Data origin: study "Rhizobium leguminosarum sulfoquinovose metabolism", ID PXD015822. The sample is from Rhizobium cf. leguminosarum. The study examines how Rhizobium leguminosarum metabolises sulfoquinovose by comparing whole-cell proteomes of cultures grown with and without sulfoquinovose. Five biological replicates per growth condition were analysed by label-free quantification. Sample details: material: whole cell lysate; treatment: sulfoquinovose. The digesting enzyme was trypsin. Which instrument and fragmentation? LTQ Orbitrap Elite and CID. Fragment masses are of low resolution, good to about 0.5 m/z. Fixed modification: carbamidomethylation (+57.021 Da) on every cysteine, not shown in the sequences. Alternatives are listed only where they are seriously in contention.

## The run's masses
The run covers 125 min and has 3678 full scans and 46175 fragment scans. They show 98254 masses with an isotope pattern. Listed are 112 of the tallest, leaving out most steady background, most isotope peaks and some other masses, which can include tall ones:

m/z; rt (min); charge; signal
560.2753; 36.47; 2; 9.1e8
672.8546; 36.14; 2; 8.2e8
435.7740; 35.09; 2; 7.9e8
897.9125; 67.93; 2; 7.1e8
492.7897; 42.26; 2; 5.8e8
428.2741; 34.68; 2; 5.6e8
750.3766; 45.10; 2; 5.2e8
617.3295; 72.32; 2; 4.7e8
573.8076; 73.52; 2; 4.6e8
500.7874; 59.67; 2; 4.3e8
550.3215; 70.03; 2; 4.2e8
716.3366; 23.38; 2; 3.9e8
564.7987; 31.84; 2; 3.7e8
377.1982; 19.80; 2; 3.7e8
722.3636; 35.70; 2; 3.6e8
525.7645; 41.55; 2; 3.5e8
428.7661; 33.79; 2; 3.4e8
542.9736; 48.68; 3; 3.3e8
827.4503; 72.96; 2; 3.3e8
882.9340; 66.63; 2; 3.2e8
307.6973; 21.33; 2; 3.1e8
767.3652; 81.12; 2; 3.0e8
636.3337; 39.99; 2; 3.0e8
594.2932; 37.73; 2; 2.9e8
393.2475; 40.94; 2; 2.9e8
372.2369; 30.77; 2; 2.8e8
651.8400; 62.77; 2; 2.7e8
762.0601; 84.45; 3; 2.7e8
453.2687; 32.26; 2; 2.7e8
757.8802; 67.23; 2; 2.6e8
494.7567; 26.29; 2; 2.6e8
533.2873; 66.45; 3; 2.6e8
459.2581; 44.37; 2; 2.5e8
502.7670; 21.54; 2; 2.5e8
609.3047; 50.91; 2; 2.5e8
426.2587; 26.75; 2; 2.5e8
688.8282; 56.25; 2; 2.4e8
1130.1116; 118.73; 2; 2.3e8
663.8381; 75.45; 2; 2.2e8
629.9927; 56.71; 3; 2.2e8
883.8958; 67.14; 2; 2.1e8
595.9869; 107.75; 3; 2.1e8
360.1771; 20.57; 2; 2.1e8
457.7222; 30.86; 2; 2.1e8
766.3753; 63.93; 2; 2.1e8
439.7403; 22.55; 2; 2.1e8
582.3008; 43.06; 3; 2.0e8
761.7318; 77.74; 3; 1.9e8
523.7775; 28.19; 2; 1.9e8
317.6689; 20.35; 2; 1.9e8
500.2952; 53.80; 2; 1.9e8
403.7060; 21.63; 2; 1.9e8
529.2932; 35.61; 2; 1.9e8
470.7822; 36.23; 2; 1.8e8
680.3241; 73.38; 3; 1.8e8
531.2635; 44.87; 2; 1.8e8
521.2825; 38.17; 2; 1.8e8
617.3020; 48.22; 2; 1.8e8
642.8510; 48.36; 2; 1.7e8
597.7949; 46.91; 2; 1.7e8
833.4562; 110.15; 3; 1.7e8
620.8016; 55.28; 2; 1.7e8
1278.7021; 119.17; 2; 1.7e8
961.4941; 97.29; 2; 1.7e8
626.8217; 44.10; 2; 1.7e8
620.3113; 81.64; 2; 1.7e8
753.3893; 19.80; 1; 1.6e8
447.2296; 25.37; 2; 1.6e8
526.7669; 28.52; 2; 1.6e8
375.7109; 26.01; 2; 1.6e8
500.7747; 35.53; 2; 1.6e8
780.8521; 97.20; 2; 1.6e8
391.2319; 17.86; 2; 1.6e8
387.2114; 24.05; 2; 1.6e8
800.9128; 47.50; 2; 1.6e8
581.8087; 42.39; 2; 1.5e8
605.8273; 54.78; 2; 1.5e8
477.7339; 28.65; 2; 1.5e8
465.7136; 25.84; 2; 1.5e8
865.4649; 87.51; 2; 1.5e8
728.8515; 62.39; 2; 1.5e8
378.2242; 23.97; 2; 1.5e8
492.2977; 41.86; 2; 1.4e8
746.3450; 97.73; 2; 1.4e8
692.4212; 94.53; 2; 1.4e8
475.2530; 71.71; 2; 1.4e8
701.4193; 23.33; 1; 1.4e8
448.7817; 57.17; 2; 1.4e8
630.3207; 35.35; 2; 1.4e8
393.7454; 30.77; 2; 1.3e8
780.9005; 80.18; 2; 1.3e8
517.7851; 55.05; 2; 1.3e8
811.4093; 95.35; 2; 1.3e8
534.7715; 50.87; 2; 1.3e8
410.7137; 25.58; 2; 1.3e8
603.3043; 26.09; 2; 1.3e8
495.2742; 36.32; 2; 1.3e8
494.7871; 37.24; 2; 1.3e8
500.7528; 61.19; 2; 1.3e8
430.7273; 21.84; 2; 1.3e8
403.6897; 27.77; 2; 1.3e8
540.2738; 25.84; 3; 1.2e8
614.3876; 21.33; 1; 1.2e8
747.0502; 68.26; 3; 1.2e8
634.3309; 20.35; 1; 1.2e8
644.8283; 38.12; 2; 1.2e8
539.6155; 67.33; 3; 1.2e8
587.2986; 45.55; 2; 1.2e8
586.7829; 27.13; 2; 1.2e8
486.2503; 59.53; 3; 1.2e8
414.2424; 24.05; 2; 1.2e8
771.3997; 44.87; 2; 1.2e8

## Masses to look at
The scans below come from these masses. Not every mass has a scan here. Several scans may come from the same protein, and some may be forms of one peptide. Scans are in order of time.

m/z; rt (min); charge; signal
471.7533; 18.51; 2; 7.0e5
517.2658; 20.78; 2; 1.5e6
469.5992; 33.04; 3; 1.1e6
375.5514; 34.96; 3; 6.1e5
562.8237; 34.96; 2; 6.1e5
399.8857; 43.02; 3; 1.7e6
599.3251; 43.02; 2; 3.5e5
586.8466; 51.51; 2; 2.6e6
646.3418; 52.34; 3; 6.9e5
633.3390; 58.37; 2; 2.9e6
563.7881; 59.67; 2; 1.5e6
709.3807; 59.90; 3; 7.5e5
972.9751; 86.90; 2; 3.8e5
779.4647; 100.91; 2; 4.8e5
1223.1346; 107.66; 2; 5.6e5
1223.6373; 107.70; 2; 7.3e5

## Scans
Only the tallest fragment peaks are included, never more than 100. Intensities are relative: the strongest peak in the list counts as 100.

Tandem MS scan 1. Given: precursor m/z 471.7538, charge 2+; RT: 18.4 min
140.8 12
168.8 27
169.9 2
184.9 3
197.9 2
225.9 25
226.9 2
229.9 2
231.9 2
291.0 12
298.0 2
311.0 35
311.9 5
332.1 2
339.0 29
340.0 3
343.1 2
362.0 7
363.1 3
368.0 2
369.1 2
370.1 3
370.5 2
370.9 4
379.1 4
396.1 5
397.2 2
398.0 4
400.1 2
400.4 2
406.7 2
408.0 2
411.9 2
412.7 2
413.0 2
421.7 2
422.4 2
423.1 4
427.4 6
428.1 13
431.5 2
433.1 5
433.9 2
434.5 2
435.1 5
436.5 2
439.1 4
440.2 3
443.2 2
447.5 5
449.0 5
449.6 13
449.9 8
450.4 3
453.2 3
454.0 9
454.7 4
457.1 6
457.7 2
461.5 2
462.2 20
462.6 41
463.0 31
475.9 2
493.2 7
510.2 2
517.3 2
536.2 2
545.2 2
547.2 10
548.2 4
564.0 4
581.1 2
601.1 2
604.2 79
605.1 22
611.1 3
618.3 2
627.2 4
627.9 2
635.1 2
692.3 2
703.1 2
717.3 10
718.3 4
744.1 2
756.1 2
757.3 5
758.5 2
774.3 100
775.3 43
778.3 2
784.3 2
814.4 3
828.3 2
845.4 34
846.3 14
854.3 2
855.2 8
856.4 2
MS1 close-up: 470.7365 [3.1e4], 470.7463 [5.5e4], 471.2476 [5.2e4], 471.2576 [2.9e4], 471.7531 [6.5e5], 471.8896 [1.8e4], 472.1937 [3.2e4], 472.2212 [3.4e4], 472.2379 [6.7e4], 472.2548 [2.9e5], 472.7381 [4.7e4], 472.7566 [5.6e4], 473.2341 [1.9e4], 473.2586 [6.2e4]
Proposed peptide: PAGLGNAAGSK
How sure: firm, 99%
From: MBL fold metallo-hydrolase (A4U53_15395, A0A179BXQ0, Rhizobium leguminosarum)
Explained peaks: 291.0 = y3, 362.0 = y4, 433.1 = y5, 547.2 = y6, 604.2 = y7, 717.3 = y8, 774.3 = y9, 845.4 = y10, 168.8 = b2, 225.9 = b3, 339.0 = b4, 396.1 = b5, 510.2 = b6, 581.1 = b7, 493.2 = b6-NH3, 140.8 = a2, 197.9 = a3, 311.0 = a4, 462.6 = parent-H2O^2, 397.2 = b5+i, 548.2 = y6+i, 605.1 = y7+i, 718.3 = y8+i, 775.3 = y9+i, 846.3 = y10+i

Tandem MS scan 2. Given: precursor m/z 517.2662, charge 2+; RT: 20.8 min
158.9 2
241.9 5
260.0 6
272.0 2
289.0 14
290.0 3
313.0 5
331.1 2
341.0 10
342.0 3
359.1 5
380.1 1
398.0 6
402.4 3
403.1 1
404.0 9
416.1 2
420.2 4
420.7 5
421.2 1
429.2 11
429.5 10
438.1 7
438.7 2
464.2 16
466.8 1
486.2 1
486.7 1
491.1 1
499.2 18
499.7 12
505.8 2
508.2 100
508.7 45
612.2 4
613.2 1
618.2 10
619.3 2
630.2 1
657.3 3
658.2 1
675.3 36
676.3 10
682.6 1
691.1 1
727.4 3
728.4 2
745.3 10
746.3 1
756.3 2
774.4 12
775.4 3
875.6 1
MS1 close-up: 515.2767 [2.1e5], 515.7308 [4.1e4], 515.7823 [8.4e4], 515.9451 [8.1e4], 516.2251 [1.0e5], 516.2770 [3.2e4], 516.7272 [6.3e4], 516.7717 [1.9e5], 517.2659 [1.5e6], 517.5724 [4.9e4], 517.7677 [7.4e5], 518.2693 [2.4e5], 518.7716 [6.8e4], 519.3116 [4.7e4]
Proposed peptide: TGTVGTIDNR
How sure: firm, 99%
From: AMP nucleosidase (amn, A0A6L9V1C5, Rhizobium leguminosarum)
Explained peaks: 289.0 = y2, 404.0 = y3, 618.2 = y5, 675.3 = y6, 774.4 = y7, 438.1 = y8^2, 260.0 = b3, 359.1 = b4, 416.1 = b5, 630.2 = b7, 745.3 = b8, 657.3 = y6-H2O, 429.2 = y8-H2O^2, 241.9 = b3-H2O, 341.0 = b4-H2O, 398.0 = b5-H2O, 612.2 = b7-H2O, 727.4 = b8-H2O, 331.1 = a4, 499.2 = b6-H2O or y4-H2O, 508.2 = parent-H2O^2, 613.2 = b7-H2O+i, 619.3 = y5+i, 676.3 = y6+i, 728.4 = b8-H2O+i, 746.3 = b8+i, 775.4 = y7+i

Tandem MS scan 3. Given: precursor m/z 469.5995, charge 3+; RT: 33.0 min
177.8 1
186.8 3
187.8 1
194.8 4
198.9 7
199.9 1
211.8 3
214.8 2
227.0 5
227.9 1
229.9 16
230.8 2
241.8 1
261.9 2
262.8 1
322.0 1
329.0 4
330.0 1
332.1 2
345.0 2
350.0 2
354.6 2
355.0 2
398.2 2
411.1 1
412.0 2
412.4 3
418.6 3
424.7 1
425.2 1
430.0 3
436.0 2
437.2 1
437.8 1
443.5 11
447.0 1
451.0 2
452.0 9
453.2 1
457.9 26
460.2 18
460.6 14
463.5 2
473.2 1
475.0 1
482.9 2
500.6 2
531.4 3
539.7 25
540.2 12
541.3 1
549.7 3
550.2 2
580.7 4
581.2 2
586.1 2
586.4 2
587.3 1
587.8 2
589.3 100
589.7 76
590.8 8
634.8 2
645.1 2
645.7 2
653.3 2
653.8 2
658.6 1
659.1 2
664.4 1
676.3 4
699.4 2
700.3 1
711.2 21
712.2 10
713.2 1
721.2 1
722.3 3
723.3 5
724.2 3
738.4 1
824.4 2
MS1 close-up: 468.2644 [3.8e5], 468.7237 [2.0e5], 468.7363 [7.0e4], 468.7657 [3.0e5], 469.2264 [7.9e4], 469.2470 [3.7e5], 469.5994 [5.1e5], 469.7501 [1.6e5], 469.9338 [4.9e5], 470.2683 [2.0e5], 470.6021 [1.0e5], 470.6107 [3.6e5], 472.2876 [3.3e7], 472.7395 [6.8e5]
Proposed peptide: TQVNQHLQIGIR
How sure: firm, 99%
From: AMP nucleosidase (amn, A0A6L9V1C5, Rhizobium leguminosarum)
Explained peaks: 345.0 = y3, 457.9 = y4, 586.4 = y5, 699.4 = y6, 418.6 = y7^2, 539.7 = y9^2, 589.3 = y10^2, 653.3 = y11^2, 229.9 = b2, 329.0 = b3, 700.3 = y6+i

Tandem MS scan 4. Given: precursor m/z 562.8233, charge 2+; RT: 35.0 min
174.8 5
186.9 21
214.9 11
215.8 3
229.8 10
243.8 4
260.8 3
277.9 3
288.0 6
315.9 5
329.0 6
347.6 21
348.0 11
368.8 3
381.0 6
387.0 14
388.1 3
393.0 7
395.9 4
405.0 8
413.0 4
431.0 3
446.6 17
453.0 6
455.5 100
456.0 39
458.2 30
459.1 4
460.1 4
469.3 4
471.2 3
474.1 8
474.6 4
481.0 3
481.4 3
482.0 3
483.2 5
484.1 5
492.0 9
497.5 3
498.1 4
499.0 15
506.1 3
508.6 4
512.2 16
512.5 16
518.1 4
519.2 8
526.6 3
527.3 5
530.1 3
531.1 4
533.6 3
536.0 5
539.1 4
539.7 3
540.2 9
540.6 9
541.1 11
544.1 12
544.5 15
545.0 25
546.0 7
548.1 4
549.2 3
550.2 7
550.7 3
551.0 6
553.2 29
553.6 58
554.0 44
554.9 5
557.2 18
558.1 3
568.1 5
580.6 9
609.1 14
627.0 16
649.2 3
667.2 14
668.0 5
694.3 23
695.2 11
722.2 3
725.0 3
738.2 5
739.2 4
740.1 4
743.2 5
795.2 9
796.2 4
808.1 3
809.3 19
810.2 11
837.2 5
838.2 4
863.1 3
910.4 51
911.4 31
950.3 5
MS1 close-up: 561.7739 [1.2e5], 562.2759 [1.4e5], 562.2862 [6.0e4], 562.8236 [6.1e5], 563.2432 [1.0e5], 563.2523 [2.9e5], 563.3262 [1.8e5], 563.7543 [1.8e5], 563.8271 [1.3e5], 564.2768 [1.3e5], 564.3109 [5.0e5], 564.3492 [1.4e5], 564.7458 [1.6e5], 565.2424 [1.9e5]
Proposed peptide: TITDHVAVLR
How sure: firm, 99%
From: AMP nucleosidase (amn, A0A6L9V1C5, Rhizobium leguminosarum)
Explained peaks: 387.0 = y3, 458.2 = y4, 557.2 = y5, 694.3 = y6, 347.6 = y6^2, 809.3 = y7, 910.4 = y8, 455.5 = y8^2, 512.2 = y9^2, 214.9 = b2, 431.0 = b4, 568.1 = b5, 667.2 = b6, 738.2 = b7, 837.2 = b8, 950.3 = b9, 413.0 = b4-H2O, 550.2 = b5-H2O, 649.2 = b6-H2O, 186.9 = a2, 540.2 = y5-NH3 or a5, 553.6 = parent-H2O^2, 388.1 = y3+i, 459.1 = y4+i, 558.1 = y5+i, 668.0 = b6+i, 695.2 = y6+i, 810.2 = y7+i, 911.4 = y8+i

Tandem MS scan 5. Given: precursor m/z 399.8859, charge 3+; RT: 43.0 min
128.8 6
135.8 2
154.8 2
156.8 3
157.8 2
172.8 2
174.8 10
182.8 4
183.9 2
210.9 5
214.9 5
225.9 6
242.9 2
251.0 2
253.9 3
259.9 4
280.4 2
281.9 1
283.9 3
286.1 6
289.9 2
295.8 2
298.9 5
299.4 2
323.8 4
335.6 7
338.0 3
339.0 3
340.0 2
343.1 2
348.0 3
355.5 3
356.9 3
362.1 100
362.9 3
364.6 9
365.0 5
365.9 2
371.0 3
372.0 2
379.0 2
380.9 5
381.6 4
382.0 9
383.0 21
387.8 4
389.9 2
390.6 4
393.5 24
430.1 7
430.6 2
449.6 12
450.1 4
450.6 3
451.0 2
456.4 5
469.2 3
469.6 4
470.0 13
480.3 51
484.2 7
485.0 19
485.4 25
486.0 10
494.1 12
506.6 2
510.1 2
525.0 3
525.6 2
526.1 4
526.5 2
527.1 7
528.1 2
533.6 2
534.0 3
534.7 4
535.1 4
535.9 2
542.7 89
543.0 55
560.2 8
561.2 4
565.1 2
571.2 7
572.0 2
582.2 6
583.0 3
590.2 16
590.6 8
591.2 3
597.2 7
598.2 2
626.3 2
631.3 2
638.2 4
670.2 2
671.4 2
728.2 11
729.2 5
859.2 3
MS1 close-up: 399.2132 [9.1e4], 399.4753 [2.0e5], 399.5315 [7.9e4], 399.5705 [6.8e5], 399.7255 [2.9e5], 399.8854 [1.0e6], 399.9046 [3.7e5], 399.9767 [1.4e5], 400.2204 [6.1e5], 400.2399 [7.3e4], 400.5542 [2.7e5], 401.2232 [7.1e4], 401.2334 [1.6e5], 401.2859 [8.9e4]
Proposed peptide: LPQMPAYHLK
How sure: firm, 99%
From: AMP nucleosidase (amn, A0A6L9V1C5, Rhizobium leguminosarum)
Explained peaks: 560.2 = y4, 728.2 = y6, 364.6 = y6^2, 494.1 = y8^2, 542.7 = y9^2, 362.1 = y9^3, 210.9 = b2, 339.0 = b3, 470.0 = b4, 638.2 = b6, 561.2 = y4+i, 729.2 = y6+i

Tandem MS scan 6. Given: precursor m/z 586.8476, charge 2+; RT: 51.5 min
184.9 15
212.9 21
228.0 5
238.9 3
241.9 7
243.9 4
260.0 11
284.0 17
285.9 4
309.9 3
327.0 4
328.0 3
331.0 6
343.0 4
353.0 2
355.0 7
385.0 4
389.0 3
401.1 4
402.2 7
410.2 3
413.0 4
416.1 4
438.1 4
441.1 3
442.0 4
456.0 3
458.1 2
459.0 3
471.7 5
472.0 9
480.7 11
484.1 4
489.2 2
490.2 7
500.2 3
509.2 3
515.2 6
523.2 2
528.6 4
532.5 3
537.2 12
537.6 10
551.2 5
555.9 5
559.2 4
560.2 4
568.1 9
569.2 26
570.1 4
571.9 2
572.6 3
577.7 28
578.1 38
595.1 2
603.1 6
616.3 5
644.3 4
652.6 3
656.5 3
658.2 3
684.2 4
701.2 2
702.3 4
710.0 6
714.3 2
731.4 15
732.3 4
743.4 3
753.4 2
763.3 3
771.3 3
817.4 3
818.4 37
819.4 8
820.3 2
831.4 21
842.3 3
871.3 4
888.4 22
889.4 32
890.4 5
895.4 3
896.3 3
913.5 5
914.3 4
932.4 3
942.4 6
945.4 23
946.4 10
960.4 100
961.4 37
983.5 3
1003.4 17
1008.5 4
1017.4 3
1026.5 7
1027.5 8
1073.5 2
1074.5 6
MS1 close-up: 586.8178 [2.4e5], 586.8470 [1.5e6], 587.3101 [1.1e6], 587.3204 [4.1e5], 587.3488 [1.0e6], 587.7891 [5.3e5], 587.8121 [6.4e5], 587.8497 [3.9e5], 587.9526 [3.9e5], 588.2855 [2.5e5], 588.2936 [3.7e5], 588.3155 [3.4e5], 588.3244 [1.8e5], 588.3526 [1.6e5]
Proposed peptide: VLAASDTIAAIK
How sure: firm, 99%
From: MBL fold metallo-hydrolase (A4U53_15395, A0A179BXQ0, Rhizobium leguminosarum)
Explained peaks: 260.0 = y2, 331.0 = y3, 402.2 = y4, 515.2 = y5, 616.3 = y6, 731.4 = y7, 818.4 = y8, 889.4 = y9, 960.4 = y10, 480.7 = y10^2, 1073.5 = y11, 537.2 = y11^2, 212.9 = b2, 284.0 = b3, 355.0 = b4, 658.2 = b7, 771.3 = b8, 842.3 = b9, 913.5 = b10, 1026.5 = b11, 714.3 = y7-NH3, 942.4 = y10-H2O, 753.4 = b8-H2O, 895.4 = b10-H2O, 1008.5 = b11-H2O, 184.9 = a2, 578.1 = parent-H2O^2, 732.3 = y7+i, 819.4 = y8+i, 890.4 = y9+i, 961.4 = y10+i

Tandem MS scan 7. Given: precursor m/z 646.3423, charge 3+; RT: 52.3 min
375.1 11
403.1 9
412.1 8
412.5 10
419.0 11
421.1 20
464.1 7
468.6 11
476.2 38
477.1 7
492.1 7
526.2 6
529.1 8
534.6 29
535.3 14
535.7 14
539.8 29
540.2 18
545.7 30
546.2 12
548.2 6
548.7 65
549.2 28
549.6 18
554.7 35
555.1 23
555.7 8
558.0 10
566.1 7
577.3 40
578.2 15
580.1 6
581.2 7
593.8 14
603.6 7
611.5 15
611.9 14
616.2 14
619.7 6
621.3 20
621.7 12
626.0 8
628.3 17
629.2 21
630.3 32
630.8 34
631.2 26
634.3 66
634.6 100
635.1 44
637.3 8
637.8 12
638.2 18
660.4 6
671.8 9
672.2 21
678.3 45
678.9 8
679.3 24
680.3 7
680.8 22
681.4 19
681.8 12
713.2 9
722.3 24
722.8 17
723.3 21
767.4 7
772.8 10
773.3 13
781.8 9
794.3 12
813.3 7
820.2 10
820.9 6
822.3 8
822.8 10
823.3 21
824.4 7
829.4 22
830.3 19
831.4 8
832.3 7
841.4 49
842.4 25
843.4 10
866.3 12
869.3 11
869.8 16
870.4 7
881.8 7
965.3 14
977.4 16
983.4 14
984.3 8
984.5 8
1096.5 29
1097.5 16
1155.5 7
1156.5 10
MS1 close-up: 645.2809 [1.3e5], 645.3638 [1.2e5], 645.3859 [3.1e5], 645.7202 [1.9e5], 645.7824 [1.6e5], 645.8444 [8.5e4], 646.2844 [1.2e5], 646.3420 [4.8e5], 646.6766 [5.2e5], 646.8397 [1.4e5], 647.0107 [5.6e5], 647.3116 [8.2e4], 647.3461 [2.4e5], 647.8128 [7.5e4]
Proposed peptide: LSYGHVTAPGIYTTTVTR
How sure: firm, 99%
From: AMP nucleosidase (amn, A0A6L9V1C5, Rhizobium leguminosarum)
Explained peaks: 375.1 = y3, 476.2 = y4, 577.3 = y5, 678.3 = y6, 841.4 = y7, 554.7 = y10^2, 829.4 = b8, 983.4 = b10, 492.1 = b10^2, 1096.5 = b11, 548.7 = b11^2, 630.8 = b12^2, 680.8 = b13^2, 781.8 = b15^2, 881.8 = b17^2, 403.1 = b4-H2O, 477.1 = y4+i, 578.2 = y5+i, 842.4 = y7+i, 984.3 = b10+i, 1097.5 = b11+i

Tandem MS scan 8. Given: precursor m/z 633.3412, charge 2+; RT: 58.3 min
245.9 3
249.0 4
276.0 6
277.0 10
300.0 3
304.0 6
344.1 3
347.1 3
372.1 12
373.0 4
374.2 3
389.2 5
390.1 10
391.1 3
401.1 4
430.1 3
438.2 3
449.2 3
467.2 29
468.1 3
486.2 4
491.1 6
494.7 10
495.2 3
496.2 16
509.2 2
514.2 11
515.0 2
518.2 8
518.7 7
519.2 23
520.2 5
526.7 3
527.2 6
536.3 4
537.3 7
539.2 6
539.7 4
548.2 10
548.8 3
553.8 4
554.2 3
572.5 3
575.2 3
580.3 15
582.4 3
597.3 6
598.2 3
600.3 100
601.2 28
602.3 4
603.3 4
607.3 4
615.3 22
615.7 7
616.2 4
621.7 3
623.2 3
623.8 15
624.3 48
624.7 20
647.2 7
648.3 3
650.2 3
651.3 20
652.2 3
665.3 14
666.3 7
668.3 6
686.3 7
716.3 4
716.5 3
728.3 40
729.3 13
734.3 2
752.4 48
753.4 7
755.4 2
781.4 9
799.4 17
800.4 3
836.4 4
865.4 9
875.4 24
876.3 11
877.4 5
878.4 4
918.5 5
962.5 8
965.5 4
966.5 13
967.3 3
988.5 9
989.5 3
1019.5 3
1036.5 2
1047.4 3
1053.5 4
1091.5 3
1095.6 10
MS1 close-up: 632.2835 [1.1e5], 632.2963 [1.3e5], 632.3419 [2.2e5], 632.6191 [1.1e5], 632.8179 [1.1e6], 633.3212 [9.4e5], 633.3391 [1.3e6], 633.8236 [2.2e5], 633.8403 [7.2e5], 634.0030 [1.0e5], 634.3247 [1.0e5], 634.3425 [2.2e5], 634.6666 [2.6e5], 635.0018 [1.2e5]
Proposed peptide: AVETLTALYER
How sure: firm, 99%
From: AMP nucleosidase (amn, A0A6L9V1C5, Rhizobium leguminosarum)
Explained peaks: 467.2 = y3, 580.3 = y4, 651.3 = y5, 752.4 = y6, 865.4 = y7, 966.5 = y8, 1095.6 = y9, 548.2 = y9^2, 401.1 = b4, 514.2 = b5, 615.3 = b6, 686.3 = b7, 799.4 = b8, 962.5 = b9, 1091.5 = b10, 449.2 = y3-H2O, 496.2 = b5-H2O, 597.3 = b6-H2O, 668.3 = b7-H2O, 781.4 = b8-H2O, 624.3 = parent-H2O^2, 468.1 = y3+i, 515.0 = b5+i, 598.2 = b6-H2O+i, 652.2 = y5+i, 753.4 = y6+i, 800.4 = b8+i, 967.3 = y8+i

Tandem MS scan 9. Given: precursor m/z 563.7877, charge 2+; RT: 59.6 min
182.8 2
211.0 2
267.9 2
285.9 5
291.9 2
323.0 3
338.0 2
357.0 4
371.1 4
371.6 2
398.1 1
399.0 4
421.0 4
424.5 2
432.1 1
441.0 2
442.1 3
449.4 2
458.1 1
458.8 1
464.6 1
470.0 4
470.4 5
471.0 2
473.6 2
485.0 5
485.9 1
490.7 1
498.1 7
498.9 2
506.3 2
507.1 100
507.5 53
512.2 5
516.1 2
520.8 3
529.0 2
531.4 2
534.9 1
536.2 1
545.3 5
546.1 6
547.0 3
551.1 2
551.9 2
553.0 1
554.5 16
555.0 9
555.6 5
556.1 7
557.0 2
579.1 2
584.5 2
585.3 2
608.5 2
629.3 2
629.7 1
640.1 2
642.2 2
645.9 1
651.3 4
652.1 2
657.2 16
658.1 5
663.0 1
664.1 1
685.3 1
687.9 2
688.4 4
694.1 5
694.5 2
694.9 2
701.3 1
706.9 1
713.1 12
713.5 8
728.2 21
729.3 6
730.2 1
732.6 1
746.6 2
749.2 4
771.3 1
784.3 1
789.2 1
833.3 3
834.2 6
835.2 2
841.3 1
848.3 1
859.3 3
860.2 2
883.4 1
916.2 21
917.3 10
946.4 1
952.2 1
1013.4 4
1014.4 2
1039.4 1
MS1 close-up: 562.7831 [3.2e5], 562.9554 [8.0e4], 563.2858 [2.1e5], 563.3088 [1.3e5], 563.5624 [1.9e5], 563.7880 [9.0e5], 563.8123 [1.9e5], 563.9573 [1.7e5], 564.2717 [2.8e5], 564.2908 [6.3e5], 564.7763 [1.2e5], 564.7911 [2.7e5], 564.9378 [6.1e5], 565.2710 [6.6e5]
Proposed peptide: LPGMATAFYR
How sure: firm, 99%
From: AMP nucleosidase (amn, A0A6L9V1C5, Rhizobium leguminosarum)
Explained peaks: 338.0 = y2, 485.0 = y3, 556.1 = y4, 657.2 = y5, 728.2 = y6, 859.3 = y7, 916.2 = y8, 1013.4 = y9, 507.1 = y9^2, 399.0 = b4, 470.0 = b5, 640.1 = y5-NH3, 371.1 = a4, 442.1 = a5, 554.5 = parent-H2O^2, 485.9 = y3+i, 557.0 = y4+i, 658.1 = y5+i, 729.3 = y6+i, 860.2 = y7+i, 917.3 = y8+i, 1014.4 = y9+i

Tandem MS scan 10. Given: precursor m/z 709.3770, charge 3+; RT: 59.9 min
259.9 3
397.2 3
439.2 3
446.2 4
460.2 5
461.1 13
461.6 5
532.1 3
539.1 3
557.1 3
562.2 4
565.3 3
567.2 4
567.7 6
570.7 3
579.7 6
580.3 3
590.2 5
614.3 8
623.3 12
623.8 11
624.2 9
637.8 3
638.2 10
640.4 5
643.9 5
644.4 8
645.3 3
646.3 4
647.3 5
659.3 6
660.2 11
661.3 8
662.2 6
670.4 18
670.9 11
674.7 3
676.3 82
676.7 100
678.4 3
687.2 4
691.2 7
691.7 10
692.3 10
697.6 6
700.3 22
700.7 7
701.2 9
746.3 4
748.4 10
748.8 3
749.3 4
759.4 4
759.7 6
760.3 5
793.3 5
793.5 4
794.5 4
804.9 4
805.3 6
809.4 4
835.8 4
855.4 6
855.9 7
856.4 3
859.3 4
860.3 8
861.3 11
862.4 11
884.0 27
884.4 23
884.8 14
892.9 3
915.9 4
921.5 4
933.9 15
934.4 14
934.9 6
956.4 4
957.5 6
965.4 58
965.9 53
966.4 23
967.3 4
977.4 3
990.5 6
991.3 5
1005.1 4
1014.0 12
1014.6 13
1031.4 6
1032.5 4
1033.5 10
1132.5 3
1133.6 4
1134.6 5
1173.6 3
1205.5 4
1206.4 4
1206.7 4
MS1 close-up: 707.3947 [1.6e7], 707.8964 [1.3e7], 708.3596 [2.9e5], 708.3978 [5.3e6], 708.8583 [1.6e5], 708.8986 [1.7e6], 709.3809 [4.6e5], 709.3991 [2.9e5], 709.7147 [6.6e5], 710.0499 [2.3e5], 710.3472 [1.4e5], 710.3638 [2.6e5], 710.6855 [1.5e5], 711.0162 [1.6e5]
Proposed peptide: VPYGTLLCVSDKPLHGELK
How sure: good, 90%
From: AMP nucleosidase (amn, A0A6L9V1C5, Rhizobium leguminosarum)
Explained peaks: 446.2 = y4, 793.5 = y7, 921.5 = y8, 691.7 = y12^2, 748.4 = y13^2, 884.0 = y16^2, 965.4 = y17^2, 644.4 = y17^3, 1014.0 = y18^2, 676.7 = y18^3, 1205.5 = b11, 933.9 = b17^2, 623.3 = b17^3

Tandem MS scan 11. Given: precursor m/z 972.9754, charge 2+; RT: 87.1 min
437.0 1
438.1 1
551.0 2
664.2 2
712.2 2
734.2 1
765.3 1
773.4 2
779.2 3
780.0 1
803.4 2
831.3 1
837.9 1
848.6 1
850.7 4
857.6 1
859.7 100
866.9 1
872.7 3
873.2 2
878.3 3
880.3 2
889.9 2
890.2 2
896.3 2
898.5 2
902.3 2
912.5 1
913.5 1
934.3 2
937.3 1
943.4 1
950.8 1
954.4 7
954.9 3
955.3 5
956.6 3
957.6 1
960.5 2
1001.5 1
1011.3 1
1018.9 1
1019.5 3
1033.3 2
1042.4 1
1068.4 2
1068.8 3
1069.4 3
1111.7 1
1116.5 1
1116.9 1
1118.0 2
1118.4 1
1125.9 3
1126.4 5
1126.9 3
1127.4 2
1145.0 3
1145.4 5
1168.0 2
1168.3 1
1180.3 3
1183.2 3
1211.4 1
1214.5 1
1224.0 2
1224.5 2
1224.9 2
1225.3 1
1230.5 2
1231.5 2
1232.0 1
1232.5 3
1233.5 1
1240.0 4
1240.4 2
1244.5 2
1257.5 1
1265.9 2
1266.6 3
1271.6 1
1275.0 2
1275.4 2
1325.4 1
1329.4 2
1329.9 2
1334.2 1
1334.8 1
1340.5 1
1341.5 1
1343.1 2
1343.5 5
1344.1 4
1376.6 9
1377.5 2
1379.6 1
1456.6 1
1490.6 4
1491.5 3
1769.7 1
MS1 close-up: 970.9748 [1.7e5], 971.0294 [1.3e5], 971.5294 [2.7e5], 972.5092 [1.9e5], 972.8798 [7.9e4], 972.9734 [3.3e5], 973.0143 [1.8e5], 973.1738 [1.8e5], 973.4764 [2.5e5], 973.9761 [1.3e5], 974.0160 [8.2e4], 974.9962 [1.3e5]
Proposed peptide: unassigned

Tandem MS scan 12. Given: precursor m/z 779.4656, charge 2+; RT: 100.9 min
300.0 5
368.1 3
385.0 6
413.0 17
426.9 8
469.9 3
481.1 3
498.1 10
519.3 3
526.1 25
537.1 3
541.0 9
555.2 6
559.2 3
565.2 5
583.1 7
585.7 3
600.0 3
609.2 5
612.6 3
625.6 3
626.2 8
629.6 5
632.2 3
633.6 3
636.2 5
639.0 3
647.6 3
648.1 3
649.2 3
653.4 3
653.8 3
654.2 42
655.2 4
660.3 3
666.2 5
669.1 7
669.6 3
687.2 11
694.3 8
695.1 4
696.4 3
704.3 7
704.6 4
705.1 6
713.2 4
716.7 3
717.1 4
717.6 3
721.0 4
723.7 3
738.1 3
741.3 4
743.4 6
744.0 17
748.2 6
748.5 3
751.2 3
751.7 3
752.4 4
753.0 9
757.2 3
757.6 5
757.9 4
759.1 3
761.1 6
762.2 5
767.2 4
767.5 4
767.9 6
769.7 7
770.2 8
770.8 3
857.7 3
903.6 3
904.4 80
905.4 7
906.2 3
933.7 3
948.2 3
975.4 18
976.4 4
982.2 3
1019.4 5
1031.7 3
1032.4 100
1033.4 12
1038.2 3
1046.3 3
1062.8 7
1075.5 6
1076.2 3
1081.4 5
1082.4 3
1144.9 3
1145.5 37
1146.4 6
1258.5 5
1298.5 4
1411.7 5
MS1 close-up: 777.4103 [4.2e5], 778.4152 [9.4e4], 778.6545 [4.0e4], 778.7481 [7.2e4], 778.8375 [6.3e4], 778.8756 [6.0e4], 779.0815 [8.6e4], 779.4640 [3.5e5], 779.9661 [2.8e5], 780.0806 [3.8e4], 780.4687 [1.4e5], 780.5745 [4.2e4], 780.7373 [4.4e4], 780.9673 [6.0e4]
Proposed peptide: VAEIIGAPFTSVLLK
How sure: firm, 99%
From: Mandelate racemase/muconate lactonizing enzyme family protein (HLI17_02205, A0A7Y2R0J0, Rhizobium laguerreae)
Explained peaks: 559.2 = y5, 660.3 = y6, 904.4 = y8, 975.4 = y9, 1032.4 = y10, 1145.5 = y11, 300.0 = b3, 413.0 = b4, 526.1 = b5, 583.1 = b6, 654.2 = b7, 751.2 = b8, 1298.5 = b13, 1411.7 = b14, 541.0 = y5-H2O, 565.2 = b6-H2O, 636.2 = b7-H2O, 385.0 = a4, 498.1 = a5, 555.2 = a6, 770.2 = parent-H2O^2, 655.2 = b7+i, 905.4 = y8+i, 976.4 = y9+i, 1033.4 = y10+i, 1146.4 = y11+i

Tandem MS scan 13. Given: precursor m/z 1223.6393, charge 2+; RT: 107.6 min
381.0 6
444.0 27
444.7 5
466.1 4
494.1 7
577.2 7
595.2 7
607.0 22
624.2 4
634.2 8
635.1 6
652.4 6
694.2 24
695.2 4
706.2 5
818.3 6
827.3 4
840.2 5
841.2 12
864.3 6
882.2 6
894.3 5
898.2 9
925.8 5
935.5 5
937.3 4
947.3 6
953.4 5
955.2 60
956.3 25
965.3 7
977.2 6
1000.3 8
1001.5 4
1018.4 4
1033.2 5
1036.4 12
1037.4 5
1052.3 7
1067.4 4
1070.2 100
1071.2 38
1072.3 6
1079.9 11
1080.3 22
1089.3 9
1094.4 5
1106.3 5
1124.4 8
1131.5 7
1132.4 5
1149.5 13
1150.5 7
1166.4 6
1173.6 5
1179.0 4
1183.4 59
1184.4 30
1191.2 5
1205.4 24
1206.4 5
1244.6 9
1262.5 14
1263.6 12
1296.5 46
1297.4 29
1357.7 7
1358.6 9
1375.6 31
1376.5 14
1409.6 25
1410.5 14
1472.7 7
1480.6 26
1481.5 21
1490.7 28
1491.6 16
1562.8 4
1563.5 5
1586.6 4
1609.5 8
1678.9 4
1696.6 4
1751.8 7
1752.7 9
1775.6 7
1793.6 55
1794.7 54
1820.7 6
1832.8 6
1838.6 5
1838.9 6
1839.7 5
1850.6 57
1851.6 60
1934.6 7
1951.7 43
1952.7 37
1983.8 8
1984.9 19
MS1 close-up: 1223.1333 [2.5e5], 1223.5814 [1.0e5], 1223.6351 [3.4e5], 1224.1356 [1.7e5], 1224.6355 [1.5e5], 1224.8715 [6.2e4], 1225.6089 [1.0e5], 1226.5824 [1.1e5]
Proposed peptide: APVLLTGPSEALLIDGGFSYPDGR at M+1
How sure: firm, 99%
From: MBL fold metallo-hydrolase (A4U53_15395, A0A179BXQ0, Rhizobium leguminosarum)
Explained peaks: 444.0 = y4, 607.0 = y5, 694.2 = y6, 841.2 = y7, 898.2 = y8, 955.2 = y9, 1070.2 = y10, 1183.4 = y11, 1296.5 = y12, 1409.6 = y13, 1480.6 = y14, 1609.5 = y15, 1696.6 = y16, 1793.6 = y17, 1850.6 = y18, 925.8 = y18^2, 1951.7 = y19, 1089.3 = y21^2, 381.0 = b4, 494.1 = b5, 595.2 = b6, 652.4 = b7, 965.3 = b10, 1036.4 = b11, 1149.5 = b12, 1262.5 = b13, 1375.6 = b14, 1490.7 = b15, 1751.8 = b18, 1838.9 = b19, 1052.3 = y10-H2O, 1166.4 = y11-NH3, 1775.6 = y17-H2O, 1832.8 = y18-H2O, 1934.6 = y19-NH3, 577.2 = b6-H2O, 634.2 = b7-H2O, 818.3 = b9-H2O, 947.3 = b10-H2O, 1018.4 = b11-H2O, 1131.5 = b12-H2O, 1244.6 = b13-H2O, 1357.7 = b14-H2O, 1358.6 = b14-NH3, 1472.7 = b15-H2O, 1586.6 = b17-H2O, 1820.7 = b19-H2O, 1983.8 = b20-H2O, 466.1 = a5, 624.2 = a7, 695.2 = y6+i, 956.3 = y9+i, 1037.4 = b11+i, 1071.2 = y10+i, 1150.5 = b12+i, 1184.4 = y11+i, 1263.6 = b13+i, 1297.4 = y12+i, 1376.5 = b14+i, 1410.5 = y13+i, 1481.5 = y14+i, 1491.6 = b15+i, 1752.7 = b18+i, 1794.7 = y17+i, 1851.6 = y18+i, 1952.7 = y19+i

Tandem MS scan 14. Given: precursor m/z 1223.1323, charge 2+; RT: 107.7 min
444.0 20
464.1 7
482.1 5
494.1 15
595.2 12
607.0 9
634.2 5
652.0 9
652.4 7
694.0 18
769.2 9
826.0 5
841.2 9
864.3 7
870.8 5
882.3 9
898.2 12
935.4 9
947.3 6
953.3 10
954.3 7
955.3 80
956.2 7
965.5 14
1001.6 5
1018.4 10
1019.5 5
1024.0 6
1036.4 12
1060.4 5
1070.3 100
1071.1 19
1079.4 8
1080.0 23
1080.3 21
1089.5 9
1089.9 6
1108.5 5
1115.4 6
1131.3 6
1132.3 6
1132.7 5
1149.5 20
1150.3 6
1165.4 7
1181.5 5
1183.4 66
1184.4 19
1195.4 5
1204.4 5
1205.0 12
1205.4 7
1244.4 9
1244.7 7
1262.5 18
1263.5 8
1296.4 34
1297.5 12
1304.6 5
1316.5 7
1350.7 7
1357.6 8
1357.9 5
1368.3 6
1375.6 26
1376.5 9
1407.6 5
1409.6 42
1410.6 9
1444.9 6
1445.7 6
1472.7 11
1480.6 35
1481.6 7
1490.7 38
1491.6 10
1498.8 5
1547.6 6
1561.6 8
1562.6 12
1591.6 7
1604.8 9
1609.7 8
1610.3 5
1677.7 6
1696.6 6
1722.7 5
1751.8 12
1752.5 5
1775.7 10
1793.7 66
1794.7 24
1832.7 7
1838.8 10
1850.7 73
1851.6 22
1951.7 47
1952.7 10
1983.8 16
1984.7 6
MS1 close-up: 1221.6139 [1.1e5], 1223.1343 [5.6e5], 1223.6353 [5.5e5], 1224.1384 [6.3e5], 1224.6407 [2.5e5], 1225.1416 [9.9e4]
Proposed peptide: APVLLTGPSEALLIDGGFSYPDGR
How sure: firm, 99%
From: MBL fold metallo-hydrolase (A4U53_15395, A0A179BXQ0, Rhizobium leguminosarum)
Explained peaks: 444.0 = y4, 607.0 = y5, 694.0 = y6, 841.2 = y7, 898.2 = y8, 955.3 = y9, 1070.3 = y10, 1183.4 = y11, 1296.4 = y12, 1409.6 = y13, 1480.6 = y14, 1609.7 = y15, 1696.6 = y16, 1793.7 = y17, 1850.7 = y18, 1951.7 = y19, 1089.5 = y21^2, 494.1 = b5, 595.2 = b6, 652.4 = b7, 965.5 = b10, 1036.4 = b11, 1149.5 = b12, 1262.5 = b13, 1375.6 = b14, 1490.7 = b15, 1547.6 = b16, 1604.8 = b17, 1751.8 = b18, 1838.8 = b19, 1165.4 = y11-H2O, 1591.6 = y15-H2O, 1775.7 = y17-H2O, 1832.7 = y18-H2O, 634.2 = b7-H2O, 947.3 = b10-H2O, 1018.4 = b11-H2O, 1244.7 = b13-H2O, 1357.6 = b14-H2O, 1472.7 = b15-H2O, 1983.8 = b20-H2O, 956.2 = y9+i, 1019.5 = b11-H2O+i, 1071.1 = y10+i, 1184.4 = y11+i, 1263.5 = b13+i, 1297.5 = y12+i, 1376.5 = b14+i, 1410.6 = y13+i, 1481.6 = y14+i, 1491.6 = b15+i, 1794.7 = y17+i, 1851.6 = y18+i, 1952.7 = y19+i, 1984.7 = b20-H2O+i

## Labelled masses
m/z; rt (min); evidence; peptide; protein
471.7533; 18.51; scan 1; PAGLGNAAGSK; MBL fold metallo-hydrolase (A0A179BXQ0)
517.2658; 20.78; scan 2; TGTVGTIDNR; amn
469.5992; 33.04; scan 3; TQVNQHLQIGIR; amn
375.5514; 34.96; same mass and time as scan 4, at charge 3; TITDHVAVLR; amn
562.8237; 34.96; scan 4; TITDHVAVLR; amn
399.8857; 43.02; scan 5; LPQMPAYHLK; amn
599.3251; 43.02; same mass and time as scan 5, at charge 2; LPQMPAYHLK; amn
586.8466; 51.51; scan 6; VLAASDTIAAIK; MBL fold metallo-hydrolase (A0A179BXQ0)
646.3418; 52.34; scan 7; LSYGHVTAPGIYTTTVTR; amn
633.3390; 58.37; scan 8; AVETLTALYER; amn
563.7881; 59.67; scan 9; LPGMATAFYR; amn
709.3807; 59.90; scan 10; VPYGTLLCVSDKPLHGELK; amn
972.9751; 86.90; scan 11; unknown; -
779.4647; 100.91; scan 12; VAEIIGAPFTSVLLK; Mandelate racemase/muconate lactonizing enzyme family protein (A0A7Y2R0J0)
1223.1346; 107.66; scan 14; APVLLTGPSEALLIDGGFSYPDGR; MBL fold metallo-hydrolase (A0A179BXQ0)
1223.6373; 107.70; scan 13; APVLLTGPSEALLIDGGFSYPDGR at M+1; MBL fold metallo-hydrolase (A0A179BXQ0)

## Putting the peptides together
- Scans 1, 6, 13 and 14: 3 peptides of MBL fold metallo-hydrolase (A4U53_15395, A0A179BXQ0, Rhizobium leguminosarum). These scans cover residues 22-32, 48-71 and 112-123 of its 300 residues.
- Scans 2, 3, 4, 5, 7, 8, 9 and 10: 8 peptides of AMP nucleosidase (amn, A0A6L9V1C5, Rhizobium leguminosarum). These scans cover residues 30-40, 83-100, 272-281, 302-311, 387-396 and 434-474 of its 501 residues.